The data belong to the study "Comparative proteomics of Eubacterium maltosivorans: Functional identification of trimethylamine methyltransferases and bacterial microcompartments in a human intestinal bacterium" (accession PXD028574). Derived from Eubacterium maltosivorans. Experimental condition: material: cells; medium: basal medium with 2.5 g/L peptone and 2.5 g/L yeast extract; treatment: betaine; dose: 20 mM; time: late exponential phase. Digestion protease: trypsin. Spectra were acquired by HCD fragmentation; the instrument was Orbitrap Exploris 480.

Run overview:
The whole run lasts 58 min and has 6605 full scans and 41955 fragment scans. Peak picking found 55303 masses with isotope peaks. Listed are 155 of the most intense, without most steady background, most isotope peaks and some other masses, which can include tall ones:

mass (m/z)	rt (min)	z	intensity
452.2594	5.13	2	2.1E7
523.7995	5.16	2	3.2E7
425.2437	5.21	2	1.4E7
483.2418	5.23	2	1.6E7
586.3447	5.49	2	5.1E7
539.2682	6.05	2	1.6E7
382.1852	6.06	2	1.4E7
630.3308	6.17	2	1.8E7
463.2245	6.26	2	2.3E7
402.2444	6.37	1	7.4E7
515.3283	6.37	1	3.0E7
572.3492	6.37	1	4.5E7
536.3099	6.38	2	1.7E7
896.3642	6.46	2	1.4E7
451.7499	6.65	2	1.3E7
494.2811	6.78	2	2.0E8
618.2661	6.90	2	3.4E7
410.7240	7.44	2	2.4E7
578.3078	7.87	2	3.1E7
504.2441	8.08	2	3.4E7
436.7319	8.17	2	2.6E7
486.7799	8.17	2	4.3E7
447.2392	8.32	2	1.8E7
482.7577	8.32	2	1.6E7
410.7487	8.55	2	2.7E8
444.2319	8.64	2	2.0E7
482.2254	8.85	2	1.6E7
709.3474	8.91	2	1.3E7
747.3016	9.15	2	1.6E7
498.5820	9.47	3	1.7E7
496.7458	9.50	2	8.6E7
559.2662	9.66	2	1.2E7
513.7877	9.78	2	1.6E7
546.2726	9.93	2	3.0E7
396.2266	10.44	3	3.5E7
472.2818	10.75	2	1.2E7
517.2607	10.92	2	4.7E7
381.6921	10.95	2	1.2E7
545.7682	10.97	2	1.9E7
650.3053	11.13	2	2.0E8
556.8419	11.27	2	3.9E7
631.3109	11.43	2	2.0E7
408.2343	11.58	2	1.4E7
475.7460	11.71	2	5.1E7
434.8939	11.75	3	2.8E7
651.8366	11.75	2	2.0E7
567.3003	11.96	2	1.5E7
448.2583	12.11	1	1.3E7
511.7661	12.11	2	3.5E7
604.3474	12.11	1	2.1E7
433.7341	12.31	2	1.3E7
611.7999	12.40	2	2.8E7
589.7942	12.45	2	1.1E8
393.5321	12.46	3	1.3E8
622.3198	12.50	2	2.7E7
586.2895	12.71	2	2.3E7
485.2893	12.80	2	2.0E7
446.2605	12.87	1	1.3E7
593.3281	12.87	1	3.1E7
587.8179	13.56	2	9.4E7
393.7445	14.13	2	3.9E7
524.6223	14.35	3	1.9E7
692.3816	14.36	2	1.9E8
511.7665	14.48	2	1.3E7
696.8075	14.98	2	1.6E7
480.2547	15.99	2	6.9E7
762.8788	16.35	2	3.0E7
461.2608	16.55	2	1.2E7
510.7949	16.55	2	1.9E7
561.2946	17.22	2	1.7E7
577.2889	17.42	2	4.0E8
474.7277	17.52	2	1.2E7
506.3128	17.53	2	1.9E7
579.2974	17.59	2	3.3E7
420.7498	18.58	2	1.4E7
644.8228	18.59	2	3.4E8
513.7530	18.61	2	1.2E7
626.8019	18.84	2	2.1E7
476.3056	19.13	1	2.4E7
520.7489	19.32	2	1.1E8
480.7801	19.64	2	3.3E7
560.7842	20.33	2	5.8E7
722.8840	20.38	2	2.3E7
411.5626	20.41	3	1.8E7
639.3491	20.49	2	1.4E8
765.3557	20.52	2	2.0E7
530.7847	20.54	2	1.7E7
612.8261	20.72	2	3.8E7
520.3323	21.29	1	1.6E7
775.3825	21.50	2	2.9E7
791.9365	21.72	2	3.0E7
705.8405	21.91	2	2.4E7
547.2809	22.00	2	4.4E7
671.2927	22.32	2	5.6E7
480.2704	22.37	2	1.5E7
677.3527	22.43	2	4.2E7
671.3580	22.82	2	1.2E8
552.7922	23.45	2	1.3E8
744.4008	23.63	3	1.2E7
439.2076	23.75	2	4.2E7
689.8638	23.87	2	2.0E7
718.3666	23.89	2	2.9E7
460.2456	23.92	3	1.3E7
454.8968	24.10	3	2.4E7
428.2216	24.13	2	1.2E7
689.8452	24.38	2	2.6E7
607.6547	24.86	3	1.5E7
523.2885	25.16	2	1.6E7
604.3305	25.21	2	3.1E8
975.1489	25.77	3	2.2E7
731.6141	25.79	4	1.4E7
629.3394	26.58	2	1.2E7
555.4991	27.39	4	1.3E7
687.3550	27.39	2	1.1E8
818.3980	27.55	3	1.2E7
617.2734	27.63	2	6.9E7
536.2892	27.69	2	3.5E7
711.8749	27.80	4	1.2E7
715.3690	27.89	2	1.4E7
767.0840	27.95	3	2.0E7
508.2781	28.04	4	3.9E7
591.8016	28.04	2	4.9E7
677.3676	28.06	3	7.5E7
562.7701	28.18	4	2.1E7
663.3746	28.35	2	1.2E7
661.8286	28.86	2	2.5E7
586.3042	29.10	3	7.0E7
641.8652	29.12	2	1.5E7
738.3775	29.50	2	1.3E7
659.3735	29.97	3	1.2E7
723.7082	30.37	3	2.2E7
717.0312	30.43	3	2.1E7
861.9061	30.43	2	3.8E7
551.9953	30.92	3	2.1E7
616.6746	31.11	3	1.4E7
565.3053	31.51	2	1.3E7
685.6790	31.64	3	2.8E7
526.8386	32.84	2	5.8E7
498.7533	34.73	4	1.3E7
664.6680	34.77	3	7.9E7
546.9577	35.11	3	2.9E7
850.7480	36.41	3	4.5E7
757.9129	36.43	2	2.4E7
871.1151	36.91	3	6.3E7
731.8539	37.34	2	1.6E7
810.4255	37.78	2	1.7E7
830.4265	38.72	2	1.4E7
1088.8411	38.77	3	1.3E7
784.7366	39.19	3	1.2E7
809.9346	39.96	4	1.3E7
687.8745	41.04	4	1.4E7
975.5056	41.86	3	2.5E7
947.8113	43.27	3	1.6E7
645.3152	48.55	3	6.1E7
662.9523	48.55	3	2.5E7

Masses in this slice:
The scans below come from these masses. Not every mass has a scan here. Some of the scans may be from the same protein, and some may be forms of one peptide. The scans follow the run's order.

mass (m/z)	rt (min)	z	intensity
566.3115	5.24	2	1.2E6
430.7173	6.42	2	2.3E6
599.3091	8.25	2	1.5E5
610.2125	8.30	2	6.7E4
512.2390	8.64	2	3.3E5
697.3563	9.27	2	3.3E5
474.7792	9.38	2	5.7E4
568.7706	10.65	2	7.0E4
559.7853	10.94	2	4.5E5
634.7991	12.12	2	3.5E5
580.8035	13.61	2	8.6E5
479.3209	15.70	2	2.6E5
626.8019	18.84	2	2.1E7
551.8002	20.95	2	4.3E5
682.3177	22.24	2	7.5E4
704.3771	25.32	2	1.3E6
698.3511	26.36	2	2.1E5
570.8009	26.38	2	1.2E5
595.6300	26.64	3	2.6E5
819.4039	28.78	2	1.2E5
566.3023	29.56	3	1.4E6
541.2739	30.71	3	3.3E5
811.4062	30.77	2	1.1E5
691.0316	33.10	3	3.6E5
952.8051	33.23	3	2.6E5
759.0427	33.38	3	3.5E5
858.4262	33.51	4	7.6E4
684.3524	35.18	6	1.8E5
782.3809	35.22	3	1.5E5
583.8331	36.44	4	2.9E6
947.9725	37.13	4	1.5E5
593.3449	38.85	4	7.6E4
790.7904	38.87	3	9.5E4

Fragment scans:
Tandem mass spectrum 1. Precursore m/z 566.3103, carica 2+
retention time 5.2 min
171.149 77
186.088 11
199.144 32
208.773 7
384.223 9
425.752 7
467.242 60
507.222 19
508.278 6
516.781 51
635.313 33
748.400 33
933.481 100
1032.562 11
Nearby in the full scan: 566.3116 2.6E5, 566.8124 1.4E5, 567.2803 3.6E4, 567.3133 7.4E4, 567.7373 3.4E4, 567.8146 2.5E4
Ranked matches:
  VVGQIKEGC(+71.04)K (favoured)
Source protein: Triosephosphate isomerase (tpiA, A0A4P9CB37), if the peptide is right
Fragment ions:
171.149 a2
186.088 int(GQ)
199.144 b2
384.223 b4
467.242 y8(2+)
507.222 y4
516.781 y9(2+)
635.313 y5
748.400 y6
933.481 y8

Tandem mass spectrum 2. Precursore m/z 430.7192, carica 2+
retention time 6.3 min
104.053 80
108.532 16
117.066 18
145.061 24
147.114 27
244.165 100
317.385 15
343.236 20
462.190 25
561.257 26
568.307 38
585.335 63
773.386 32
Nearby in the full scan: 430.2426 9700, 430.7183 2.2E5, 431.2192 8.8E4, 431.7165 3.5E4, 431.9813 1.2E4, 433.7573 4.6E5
Ranked matches:
  SGMQNVPK (secure)
Source protein: Dihydroxy-acid dehydratase (ilvD, A0A4P9C8D8)
Fragment ions:
104.053 imm(M)
117.066 a2
145.061 b2
147.114 y1
244.165 y2
343.236 y3
568.307 y5-NH3
585.335 y5
773.386 y7

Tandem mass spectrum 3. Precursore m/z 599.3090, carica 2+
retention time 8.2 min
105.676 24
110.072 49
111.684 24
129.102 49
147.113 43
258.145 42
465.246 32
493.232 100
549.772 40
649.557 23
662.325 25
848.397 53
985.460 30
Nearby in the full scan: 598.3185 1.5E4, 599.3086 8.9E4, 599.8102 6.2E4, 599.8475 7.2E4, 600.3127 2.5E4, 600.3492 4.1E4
Ranked matches:
  VLHDASLADEK (secure)
Source protein: ATPase (CPZ25_003350, A0A4P9C534)
Fragment ions:
110.072 imm(H)
129.102 y1-H2O
147.113 y1
258.145 y2-H2O
465.246 b4
493.232 y9(2+)
549.772 y10(2+)
662.325 y6
848.397 y8
985.460 y9

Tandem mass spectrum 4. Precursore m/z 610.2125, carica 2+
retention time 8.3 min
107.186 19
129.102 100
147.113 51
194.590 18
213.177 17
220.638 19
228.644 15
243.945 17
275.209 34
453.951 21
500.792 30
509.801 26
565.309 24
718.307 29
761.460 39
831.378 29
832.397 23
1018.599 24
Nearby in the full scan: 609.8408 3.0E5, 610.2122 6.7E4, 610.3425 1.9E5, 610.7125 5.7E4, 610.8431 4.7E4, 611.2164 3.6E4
Ranked matches: none found

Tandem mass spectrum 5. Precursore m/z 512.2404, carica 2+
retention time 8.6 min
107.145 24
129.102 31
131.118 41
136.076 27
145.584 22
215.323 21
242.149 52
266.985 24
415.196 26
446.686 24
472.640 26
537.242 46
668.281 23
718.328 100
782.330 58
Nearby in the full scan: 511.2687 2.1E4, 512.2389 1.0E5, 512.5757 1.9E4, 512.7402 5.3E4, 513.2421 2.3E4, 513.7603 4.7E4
Ranked matches:
  IQNMGGTM(+15.99)R (uncertain)
Source protein: CTP synthase (pyrG, A0A4P9CAG8), if the peptide is right
Fragment ions:
242.149 b2
446.686 y8-H2O(2+)
537.242 y5
668.281 y6
718.328 y7-CH4SO
782.330 y7

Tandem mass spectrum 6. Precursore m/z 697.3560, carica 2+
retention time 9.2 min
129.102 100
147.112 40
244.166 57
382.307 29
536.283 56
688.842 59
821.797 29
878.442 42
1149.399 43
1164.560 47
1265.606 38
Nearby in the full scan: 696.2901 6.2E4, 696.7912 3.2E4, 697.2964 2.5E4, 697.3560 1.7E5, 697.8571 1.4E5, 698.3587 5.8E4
Ranked matches:
  KTTNADNINQFK (probable)
Source protein: Trimethylamine methyltransferase (CPZ25_014380, A0A4P9CA32)
Fragment ions:
129.102 y1-H2O
147.112 y1
536.283 y4
688.842 p-NH3(2+)
878.442 y7
1164.560 y10
1265.606 y11

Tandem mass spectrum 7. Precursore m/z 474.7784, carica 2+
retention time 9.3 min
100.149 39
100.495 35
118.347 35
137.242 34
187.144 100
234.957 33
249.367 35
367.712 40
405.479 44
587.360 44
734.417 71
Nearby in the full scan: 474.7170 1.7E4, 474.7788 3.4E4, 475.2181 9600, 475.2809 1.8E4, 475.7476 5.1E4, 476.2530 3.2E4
Ranked matches:
  TLFGSKAPK (uncertain)
Source protein: Glutamine synthetase type III (CPZ25_011230, A0A4P9C8H7), if the peptide is right
Fragment ions:
187.144 a2
367.712 y7(2+)
587.360 y6
734.417 y7

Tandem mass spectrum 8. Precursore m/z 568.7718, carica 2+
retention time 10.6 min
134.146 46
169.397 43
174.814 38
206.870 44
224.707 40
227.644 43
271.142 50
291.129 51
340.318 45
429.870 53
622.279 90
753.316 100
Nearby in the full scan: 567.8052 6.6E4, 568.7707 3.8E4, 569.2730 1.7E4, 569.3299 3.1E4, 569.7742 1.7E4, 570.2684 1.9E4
Ranked matches:
  VNGLMGTSSDR (probable)
Source protein: Phosphomethylpyrimidine synthase (CPZ25_011280, A0A4V1GM33)
Fragment ions:
271.142 b3
622.279 y6
753.316 y7

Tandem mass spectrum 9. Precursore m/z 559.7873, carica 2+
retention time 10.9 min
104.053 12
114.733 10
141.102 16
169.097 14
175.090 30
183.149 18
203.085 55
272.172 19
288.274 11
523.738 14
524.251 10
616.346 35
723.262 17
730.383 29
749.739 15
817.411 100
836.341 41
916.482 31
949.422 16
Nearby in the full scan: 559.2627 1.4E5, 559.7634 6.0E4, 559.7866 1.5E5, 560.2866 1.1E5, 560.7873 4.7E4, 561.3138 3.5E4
Ranked matches:
  MAVSNGSSIPR (probable)
Source protein: Methylenetetrahydrofolate reductase (CPZ25_004245, A0A4P9C5J5)
Fragment ions:
104.053 imm(M)
175.090 a2
203.085 b2
272.172 y2
616.346 y6
730.383 y7
817.411 y8
916.482 y9

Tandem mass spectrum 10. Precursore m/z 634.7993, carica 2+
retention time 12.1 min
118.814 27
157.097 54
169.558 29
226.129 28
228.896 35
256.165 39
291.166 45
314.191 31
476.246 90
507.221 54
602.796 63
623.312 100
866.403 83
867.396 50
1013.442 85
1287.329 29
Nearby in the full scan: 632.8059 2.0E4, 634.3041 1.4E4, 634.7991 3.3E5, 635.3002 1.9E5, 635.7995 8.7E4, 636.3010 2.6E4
Ranked matches:
  VGVM(+15.99)DQFGQSGK (secure)
Source protein: Transketolase (CPZ25_010840, A0A4P9CAR2)
Fragment ions:
157.097 b2
256.165 b3
291.166 y3
476.246 y5
507.221 y9(2+)
623.312 y6
866.403 y8
1013.442 y9

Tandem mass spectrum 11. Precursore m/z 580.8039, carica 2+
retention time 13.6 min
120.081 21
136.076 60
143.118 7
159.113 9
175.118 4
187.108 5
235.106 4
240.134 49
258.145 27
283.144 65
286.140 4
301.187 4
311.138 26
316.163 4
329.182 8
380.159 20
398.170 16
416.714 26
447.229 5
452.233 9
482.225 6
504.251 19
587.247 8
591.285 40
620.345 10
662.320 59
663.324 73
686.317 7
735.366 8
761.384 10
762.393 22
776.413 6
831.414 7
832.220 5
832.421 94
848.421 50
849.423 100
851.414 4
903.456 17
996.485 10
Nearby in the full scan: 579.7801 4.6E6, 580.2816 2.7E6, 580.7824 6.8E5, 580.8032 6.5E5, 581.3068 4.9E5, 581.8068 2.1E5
Ranked matches:
  GSLAPDTC(+71.04)VVK (outside chance)
Source protein: Dihydroxy-acid dehydratase (ilvD, A0A4P9C8D8), if the peptide is right
Fragment ions:
240.134 b3-H2O
258.145 b3
301.187 a4
329.182 b4
416.714 y7(2+)
452.233 y8(2+)
587.247 int(PDTC(+71.04)V)
620.345 y5
686.317 int(PDTC(+71.04)VV)
735.366 y6
832.421 y7
903.456 y8
996.485 b10-H2O

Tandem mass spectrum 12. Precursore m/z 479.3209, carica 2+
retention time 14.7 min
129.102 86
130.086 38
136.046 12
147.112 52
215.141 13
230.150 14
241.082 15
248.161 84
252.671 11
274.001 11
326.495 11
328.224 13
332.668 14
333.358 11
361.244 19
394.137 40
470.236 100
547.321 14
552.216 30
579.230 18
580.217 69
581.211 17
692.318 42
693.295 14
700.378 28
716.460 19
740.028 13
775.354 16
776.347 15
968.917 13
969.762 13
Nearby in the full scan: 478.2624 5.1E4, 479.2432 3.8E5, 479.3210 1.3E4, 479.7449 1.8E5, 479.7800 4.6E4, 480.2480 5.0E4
Ranked matches: no reliable match

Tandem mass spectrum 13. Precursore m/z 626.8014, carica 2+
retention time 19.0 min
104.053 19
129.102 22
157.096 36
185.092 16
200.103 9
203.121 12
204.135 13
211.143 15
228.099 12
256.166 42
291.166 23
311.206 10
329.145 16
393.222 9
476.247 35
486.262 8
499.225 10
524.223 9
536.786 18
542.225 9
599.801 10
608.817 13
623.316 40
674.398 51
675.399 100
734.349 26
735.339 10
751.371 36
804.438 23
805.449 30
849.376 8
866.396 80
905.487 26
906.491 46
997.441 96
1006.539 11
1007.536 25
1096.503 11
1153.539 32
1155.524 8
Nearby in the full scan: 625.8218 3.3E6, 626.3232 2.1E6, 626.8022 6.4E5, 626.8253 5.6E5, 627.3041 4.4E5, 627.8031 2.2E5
Relative to scan 10, this peptide measures about 16.00 Da lighter. Recurring here: that scan's b2, b3, y3, y5, y6 and y8. Moved by the same mass, divided by the ion's charge: that scan's y9 to 997.441, y9(2+) to 499.225.
Ranked matches:
  VGVMDQFGQSGK (secure)
Source protein: Transketolase (CPZ25_010840, A0A4P9CAR2)
Fragment ions:
104.053 imm(M)
129.102 a2
157.096 b2
204.135 y2
256.166 b3
291.166 y3
476.247 y5
499.225 y9(2+)
623.316 y6
734.349 y7-NH3
751.371 y7
849.376 y8-NH3
866.396 y8
997.441 y9
1096.503 y10
1153.539 y11

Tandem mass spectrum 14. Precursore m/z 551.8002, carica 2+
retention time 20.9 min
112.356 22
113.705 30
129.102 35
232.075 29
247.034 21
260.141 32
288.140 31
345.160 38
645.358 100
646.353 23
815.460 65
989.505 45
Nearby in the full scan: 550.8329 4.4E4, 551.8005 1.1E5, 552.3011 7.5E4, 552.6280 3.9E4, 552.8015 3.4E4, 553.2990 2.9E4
Ranked matches:
  IC(+71.04)GIGGGLDVK (uncertain)
Source protein: Phosphomethylpyrimidine synthase (CPZ25_011280, A0A4V1GM33), if the peptide is right
Fragment ions:
129.102 y1-H2O
232.075 int(C(+71.04)G)
260.141 a2
288.140 b2
345.160 b3
645.358 y7
815.460 y9
989.505 y10

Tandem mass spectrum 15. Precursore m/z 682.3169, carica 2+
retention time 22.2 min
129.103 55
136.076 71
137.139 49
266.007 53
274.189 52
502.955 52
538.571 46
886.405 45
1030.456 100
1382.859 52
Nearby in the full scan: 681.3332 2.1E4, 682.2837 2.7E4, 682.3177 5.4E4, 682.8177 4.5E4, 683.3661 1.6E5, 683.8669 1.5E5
Ranked matches:
  YGIGSGYEFSQR (uncertain)
Source protein: Aminotransferase (CPZ25_008170, A0A4P9C7F4), if the peptide is right
Fragment ions:
136.076 imm(Y)
886.405 y7
1030.456 y9

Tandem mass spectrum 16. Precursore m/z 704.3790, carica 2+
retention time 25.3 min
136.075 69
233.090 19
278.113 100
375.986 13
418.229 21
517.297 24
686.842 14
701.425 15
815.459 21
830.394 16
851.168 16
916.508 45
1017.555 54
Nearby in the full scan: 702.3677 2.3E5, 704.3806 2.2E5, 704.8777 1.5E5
Ranked matches:
  YNLTTNAIVEAAK (secure)
Source protein: Transketolase (CPZ25_010840, A0A4P9CAR2)
Fragment ions:
136.075 imm(Y)
278.113 b2
418.229 y4
517.297 y5
701.425 y7
815.459 y8
916.508 y9
1017.555 y10

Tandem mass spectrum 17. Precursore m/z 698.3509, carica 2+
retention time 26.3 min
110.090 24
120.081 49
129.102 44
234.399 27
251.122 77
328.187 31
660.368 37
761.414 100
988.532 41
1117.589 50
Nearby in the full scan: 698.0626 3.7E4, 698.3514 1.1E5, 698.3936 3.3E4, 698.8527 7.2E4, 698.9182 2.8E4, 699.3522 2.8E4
Ranked matches:
  FMENITGVVETR (probable)
Source protein: Peptide methionine sulfoxide reductase MsrA (msrA, A0A4P9C5Z4)
Fragment ions:
120.081 imm(F)
251.122 a2
328.187 int(VVE)
660.368 y6
761.414 y7
988.532 y9
1117.589 y10

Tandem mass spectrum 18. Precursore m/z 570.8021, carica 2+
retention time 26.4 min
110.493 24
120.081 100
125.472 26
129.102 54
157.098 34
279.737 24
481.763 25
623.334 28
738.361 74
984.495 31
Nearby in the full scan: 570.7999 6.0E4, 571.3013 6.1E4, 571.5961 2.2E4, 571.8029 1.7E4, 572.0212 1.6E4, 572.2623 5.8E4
Ranked matches:
  GVFVDYALEK (probable)
Source protein: Arginine--tRNA ligase (argS, A0A4P9CDE5)
Fragment ions:
120.081 imm(F)
129.102 a2
157.098 b2
623.334 y5
738.361 y6
984.495 y8

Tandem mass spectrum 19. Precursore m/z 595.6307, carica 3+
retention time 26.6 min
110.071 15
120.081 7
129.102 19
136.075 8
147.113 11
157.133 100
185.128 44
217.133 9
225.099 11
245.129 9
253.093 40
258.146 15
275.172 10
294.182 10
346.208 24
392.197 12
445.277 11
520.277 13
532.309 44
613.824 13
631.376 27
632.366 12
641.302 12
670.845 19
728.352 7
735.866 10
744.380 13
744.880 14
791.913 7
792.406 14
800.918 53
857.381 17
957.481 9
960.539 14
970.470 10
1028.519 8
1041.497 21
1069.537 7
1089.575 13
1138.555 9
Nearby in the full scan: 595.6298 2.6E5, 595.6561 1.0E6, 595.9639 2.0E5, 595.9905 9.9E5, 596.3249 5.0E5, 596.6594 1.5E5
Ranked matches:
  DHPFFIATQAHPEFK (probable)
Source protein: CTP synthase (pyrG, A0A4P9CAG8)
Fragment ions:
110.071 imm(H)
120.081 imm(F)
129.102 y1-H2O
147.113 y1
225.099 a2
253.093 b2
294.182 y2
520.277 y4
957.481 y8
1028.519 y9
Likely co-fragmented peptide: AILFNHESEIVSVAQK (3+), giving b2 185.128, y2 275.172, y3 346.208, y4 445.277, y5 532.309, y6 631.376, y9 960.539, b9 1041.497, y10 1089.575

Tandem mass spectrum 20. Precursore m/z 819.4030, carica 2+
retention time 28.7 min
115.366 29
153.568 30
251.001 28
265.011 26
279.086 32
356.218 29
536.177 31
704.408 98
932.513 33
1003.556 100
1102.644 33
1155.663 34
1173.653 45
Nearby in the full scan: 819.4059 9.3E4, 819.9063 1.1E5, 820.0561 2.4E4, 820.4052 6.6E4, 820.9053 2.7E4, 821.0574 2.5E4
Ranked matches:
  M(+15.99)MDAAVAIDGPVYIR (uncertain)
  MM(+15.99)DAAVAIDGPVYIR (uncertain)
Source protein: Transketolase (CPZ25_010840, A0A4P9CAR2)
Fragment ions for the leading candidate:
279.086 b2
536.177 b5
704.408 y6
932.513 y8
1003.556 y9
1102.644 y10
1155.663 y11-H2O
1173.653 y11

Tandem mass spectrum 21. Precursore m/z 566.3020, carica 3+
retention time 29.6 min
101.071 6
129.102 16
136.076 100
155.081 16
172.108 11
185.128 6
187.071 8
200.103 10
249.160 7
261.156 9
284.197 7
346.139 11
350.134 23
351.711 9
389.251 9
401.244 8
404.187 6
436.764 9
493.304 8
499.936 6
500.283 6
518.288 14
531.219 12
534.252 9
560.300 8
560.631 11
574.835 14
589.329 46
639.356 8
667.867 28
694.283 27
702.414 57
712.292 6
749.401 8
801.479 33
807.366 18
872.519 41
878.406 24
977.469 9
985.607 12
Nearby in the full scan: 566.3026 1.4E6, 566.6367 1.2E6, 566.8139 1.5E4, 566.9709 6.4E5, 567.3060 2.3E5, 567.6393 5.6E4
Ranked matches:
  QAYGEYLAVLAEKNK (secure)
Source protein: Transketolase (CPZ25_010840, A0A4P9CAR2)
Fragment ions:
101.071 a1
129.102 y1-H2O
136.076 imm(Y)
172.108 a2
185.128 int(LA)
187.071 int(GE)
200.103 b2
261.156 y2
284.197 int(LAV)
346.139 b3-NH3
350.134 int(YGE)
351.711 y6(2+)
389.251 y3
401.244 y7(2+)
436.764 y8(2+)
493.304 y9(2+)
499.936 y13(3+)
500.283 y4-H2O
518.288 y4
531.219 b5-H2O
560.300 p-H2O(3+)
560.631 p-NH3(3+)
574.835 y10(2+)
589.329 y5
639.356 y11(2+)
667.867 y12(2+)
694.283 b6-H2O
702.414 y6
712.292 b6
749.401 y13(2+)
801.479 y7
807.366 b7-H2O
872.519 y8
878.406 b8-H2O
977.469 b9-H2O
985.607 y9

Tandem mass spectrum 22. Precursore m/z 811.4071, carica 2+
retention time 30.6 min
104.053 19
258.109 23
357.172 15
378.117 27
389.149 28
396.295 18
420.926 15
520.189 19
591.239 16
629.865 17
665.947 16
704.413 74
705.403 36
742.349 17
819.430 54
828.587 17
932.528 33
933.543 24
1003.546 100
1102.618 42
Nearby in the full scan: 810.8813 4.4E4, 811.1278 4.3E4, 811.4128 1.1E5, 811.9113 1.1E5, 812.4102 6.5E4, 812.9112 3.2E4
Ranked matches:
  MMDAAVAIDGPVYIR (probable)
Source protein: Transketolase (CPZ25_010840, A0A4P9CAR2)
Fragment ions:
104.053 imm(M)
258.109 int(DAA)
378.117 b3
389.149 int(MDAA)
520.189 b5
704.413 y6
819.430 y7
932.528 y8
1003.546 y9
1102.618 y10

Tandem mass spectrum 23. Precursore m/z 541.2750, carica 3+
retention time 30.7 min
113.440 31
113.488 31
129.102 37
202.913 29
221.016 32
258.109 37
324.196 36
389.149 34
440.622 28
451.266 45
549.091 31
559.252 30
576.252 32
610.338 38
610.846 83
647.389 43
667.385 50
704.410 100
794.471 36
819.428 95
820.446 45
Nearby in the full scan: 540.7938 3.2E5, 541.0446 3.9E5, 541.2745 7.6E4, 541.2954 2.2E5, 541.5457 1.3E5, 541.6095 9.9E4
Ranked matches:
  MMDAAVAIDGPVYIR (probable)
Source protein: Transketolase (CPZ25_010840, A0A4P9CAR2)
Fragment ions:
258.109 int(DAA)
324.196 y5(2+)
389.149 int(MDAA)
451.266 y3
647.389 y5
704.410 y6
819.428 y7

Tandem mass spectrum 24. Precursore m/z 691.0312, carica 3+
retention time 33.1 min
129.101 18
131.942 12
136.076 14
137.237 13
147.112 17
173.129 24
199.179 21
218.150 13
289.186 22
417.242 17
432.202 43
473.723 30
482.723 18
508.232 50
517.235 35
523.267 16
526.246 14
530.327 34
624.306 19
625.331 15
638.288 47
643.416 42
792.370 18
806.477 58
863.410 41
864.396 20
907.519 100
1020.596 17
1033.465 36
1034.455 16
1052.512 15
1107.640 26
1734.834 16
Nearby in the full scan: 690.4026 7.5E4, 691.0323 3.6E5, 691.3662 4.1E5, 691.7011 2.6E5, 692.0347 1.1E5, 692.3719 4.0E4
Ranked matches:
  SIGHQDPGATSITYLIQAAK (secure)
Source protein: phosphoenolpyruvate--glycerone phosphotransferase (dhaL, A0A4P9C736)
Fragment ions:
129.101 y1-H2O
136.076 imm(Y)
147.112 y1
173.129 a2
218.150 y2
289.186 y3
417.242 y4
432.202 b9(2+)
473.723 b10-H2O(2+)
482.723 b10(2+)
517.235 b11-H2O(2+)
523.267 b5
526.246 b11(2+)
530.327 y5
624.306 b13-H2O(2+)
638.288 b6
643.416 y6
792.370 b8
806.477 y7
863.410 b9
907.519 y8
1020.596 y9
1033.465 b11-H2O
1034.455 b11-NH3
1107.640 y10

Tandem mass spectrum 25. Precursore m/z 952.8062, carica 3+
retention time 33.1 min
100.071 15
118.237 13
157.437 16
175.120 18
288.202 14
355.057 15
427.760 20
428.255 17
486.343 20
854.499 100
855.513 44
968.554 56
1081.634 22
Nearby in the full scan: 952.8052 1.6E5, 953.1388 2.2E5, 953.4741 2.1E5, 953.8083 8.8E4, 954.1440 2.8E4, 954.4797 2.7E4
Ranked matches:
  VFESEEAAQEAINNDQINPGDVVVIR (uncertain)
Source protein: Dihydroxy-acid dehydratase (ilvD, A0A4P9C8D8), if the peptide is right
Fragment ions:
175.120 y1
288.202 y2
427.760 y8(2+)
486.343 y4
854.499 y8
968.554 y9
1081.634 y10

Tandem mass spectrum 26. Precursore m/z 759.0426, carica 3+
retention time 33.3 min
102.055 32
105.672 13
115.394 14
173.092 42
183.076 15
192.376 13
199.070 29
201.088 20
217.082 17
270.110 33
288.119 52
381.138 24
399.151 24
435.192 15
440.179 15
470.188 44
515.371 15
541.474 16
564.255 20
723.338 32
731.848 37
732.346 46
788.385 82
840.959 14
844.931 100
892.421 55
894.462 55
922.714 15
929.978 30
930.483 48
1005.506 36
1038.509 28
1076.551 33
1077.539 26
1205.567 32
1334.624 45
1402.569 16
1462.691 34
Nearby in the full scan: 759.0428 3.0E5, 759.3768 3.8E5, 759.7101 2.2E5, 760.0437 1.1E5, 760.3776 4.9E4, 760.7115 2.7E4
Ranked matches:
  EASEAVLLQEEALAEKEMER (secure)
Source protein: ATPase (CPZ25_003350, A0A4P9C534)
Fragment ions:
102.055 a1
173.092 a2
183.076 b2-H2O
199.070 int(SE-H2O)
201.088 b2
217.082 int(SE)
270.110 b3-H2O
288.119 b3
399.151 b4-H2O
470.188 b5-H2O
564.255 y4
723.338 y12-NH3(2+)
731.848 y12(2+)
732.346 y12(2+)+i
788.385 y13(2+)
844.931 y14(2+)
892.421 y7
894.462 y15(2+)
929.978 y16(2+)
930.483 y16(2+)+i
1005.506 y8
1076.551 y9
1205.567 y10
1334.624 y11
1462.691 y12

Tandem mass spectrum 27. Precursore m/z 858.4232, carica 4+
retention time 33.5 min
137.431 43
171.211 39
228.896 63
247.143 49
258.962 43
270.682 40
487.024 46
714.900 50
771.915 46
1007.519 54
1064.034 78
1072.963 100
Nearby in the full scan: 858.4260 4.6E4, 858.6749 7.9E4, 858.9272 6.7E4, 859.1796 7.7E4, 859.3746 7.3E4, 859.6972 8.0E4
Ranked matches:
  VFESEEAAQEAINNDQINPGDVVVIRYEGPK (uncertain)
Source protein: Dihydroxy-acid dehydratase (ilvD, A0A4P9C8D8), if the peptide is right
Fragment ions:
247.143 b2
714.900 y13(2+)
771.915 y14(2+)
1064.034 y19(2+)

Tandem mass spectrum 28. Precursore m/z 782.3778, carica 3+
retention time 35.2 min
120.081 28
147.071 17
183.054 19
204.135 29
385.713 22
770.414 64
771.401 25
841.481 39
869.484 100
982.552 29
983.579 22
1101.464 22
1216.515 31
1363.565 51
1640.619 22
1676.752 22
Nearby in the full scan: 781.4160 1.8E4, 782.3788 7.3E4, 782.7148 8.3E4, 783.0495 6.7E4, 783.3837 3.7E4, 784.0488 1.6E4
Ranked matches:
  LGRLDTNVIFDDDYEFEVGK (probable)
Source protein: Transketolase (CPZ25_010840, A0A4P9CAR2)
Fragment ions:
120.081 imm(F)
204.135 y2
385.713 b7(2+)
770.414 b7
869.484 b8
982.552 b9
1101.464 y9
1216.515 y10
1363.565 y11

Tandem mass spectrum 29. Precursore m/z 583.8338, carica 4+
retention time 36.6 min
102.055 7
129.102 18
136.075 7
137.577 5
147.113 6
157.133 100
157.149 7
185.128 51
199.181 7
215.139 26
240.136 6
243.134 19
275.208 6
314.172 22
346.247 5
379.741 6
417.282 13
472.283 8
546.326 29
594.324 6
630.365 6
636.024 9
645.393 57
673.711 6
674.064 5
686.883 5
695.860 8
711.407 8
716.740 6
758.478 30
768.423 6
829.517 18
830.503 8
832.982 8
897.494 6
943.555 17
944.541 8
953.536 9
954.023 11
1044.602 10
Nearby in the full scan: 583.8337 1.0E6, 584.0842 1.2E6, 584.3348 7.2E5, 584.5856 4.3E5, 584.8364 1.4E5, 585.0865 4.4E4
Ranked matches:
  ALELLEKYNLTTNAIVEAAKK (secure)
Source protein: Transketolase (CPZ25_010840, A0A4P9CAR2)
Fragment ions:
102.055 imm(E)
129.102 y1-H2O
136.075 imm(Y)
147.113 y1
157.133 a2
185.128 b2
215.139 int(LT)
243.134 int(LE)
275.208 y2
314.172 b3
346.247 y3
379.741 y7(2+)
417.282 y4
472.283 y9(2+)
546.326 y5
636.024 y17(3+)
645.393 y6
673.711 y18(3+)
686.883 y13(2+)
716.740 y19(3+)
758.478 y7
768.423 y14(2+)
829.517 y8
943.555 y9
944.541 y17-H2O(2+)
953.536 y17(2+)
1044.602 y10

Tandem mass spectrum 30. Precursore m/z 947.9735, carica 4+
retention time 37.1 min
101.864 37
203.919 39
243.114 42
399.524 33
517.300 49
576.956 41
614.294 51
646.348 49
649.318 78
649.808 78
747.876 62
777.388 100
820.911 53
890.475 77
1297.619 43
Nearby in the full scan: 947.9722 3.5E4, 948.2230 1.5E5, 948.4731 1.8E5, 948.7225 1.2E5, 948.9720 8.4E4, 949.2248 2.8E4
Ranked matches:
  HNEVAPAQHELAPVFSTSNLATDNNQLIMETLQR (uncertain)
Source protein: Glutamine synthetase type III (CPZ25_011230, A0A4P9C8H7), if the peptide is right
Fragment ions:
517.300 y4
646.348 y5
649.318 b12(2+)
777.388 y6
820.911 b15(2+)
890.475 y7
1297.619 b12

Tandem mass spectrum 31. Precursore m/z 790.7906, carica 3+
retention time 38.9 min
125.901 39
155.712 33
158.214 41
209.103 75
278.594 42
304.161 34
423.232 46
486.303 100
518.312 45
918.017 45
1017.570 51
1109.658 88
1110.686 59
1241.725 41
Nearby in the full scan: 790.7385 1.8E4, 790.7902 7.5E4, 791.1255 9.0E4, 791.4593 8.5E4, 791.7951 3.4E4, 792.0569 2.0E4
Ranked matches:
  AHITLPIDVGIMPVLAKDPTIR (probable)
Source protein: Methylenetetrahydrofolate reductase (CPZ25_004245, A0A4P9C5J5)
Fragment ions:
209.103 b2
423.232 b4
486.303 y4
518.312 b5-H2O
918.017 y17(2+)
1017.570 b10
1109.658 y10

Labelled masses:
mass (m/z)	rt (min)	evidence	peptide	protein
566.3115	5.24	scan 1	VVGQIKEGC(+71.04)K (uncertain)	tpiA, if the peptide is right
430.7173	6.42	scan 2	SGMQNVPK	ilvD
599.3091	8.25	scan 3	VLHDASLADEK	ATPase (A0A4P9C534)
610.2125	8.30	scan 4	unassigned	-
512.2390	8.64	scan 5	IQNMGGTM(+15.99)R (uncertain)	pyrG, if the peptide is right
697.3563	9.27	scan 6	KTTNADNINQFK	Trimethylamine methyltransferase (A0A4P9CA32)
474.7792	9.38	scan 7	TLFGSKAPK (uncertain)	Glutamine synthetase type III (A0A4P9C8H7), if the peptide is right
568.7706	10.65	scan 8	VNGLMGTSSDR	Phosphomethylpyrimidine synthase (A0A4V1GM33)
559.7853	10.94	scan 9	MAVSNGSSIPR	Methylenetetrahydrofolate reductase (A0A4P9C5J5)
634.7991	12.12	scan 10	VGVM(+15.99)DQFGQSGK	Transketolase (A0A4P9CAR2)
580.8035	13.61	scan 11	GSLAPDTC(+71.04)VVK (only a guess)	ilvD, if the peptide is right
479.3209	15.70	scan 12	unassigned	-
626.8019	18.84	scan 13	VGVMDQFGQSGK	Transketolase (A0A4P9CAR2)
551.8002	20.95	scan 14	IC(+71.04)GIGGGLDVK (only a guess)	Phosphomethylpyrimidine synthase (A0A4V1GM33), if the peptide is right
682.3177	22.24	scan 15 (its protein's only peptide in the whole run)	YGIGSGYEFSQR (uncertain)	Aminotransferase (A0A4P9C7F4), if the peptide is right (rests on one peptide)
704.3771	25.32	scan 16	YNLTTNAIVEAAK	Transketolase (A0A4P9CAR2)
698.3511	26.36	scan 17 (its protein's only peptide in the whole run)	FMENITGVVETR	msrA (rests on one peptide)
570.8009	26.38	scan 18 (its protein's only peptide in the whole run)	GVFVDYALEK	argS (rests on one peptide)
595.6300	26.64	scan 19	DHPFFIATQAHPEFK	pyrG
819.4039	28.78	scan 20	M(+15.99)MDAAVAIDGPVYIR (site uncertain)	Transketolase (A0A4P9CAR2)
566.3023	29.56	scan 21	QAYGEYLAVLAEKNK	Transketolase (A0A4P9CAR2)
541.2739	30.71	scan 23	MMDAAVAIDGPVYIR	Transketolase (A0A4P9CAR2)
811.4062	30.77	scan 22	MMDAAVAIDGPVYIR	Transketolase (A0A4P9CAR2)
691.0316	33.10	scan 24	SIGHQDPGATSITYLIQAAK	dhaL
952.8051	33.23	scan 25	VFESEEAAQEAINNDQINPGDVVVIR (uncertain)	ilvD, if the peptide is right
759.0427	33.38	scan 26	EASEAVLLQEEALAEKEMER	ATPase (A0A4P9C534)
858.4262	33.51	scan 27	VFESEEAAQEAINNDQINPGDVVVIRYEGPK (uncertain)	ilvD, if the peptide is right
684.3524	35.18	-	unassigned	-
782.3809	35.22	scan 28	LGRLDTNVIFDDDYEFEVGK	Transketolase (A0A4P9CAR2)
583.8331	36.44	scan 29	ALELLEKYNLTTNAIVEAAKK	Transketolase (A0A4P9CAR2)
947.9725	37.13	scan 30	HNEVAPAQHELAPVFSTSNLATDNNQLIMETLQR (uncertain)	Glutamine synthetase type III (A0A4P9C8H7), if the peptide is right
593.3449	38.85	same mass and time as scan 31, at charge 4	AHITLPIDVGIMPVLAKDPTIR	Methylenetetrahydrofolate reductase (A0A4P9C5J5)
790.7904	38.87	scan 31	AHITLPIDVGIMPVLAKDPTIR	Methylenetetrahydrofolate reductase (A0A4P9C5J5)

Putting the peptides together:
- Scans 3 and 26: 2 peptides of ATPase (CPZ25_003350, A0A4P9C534). These scans cover residues 49-79 of its 102 residues.
- Scans 9 and 31: 2 peptides of Methylenetetrahydrofolate reductase (CPZ25_004245, A0A4P9C5J5). These scans cover residues 193-225 of its 285 residues.
- Scans 10, 13, 16, 20, 21, 22, 23, 28 and 29: 6 peptides of Transketolase (CPZ25_010840, A0A4P9CAR2). These scans cover residues 8-22, 147-181 and 274-306 of its 313 residues.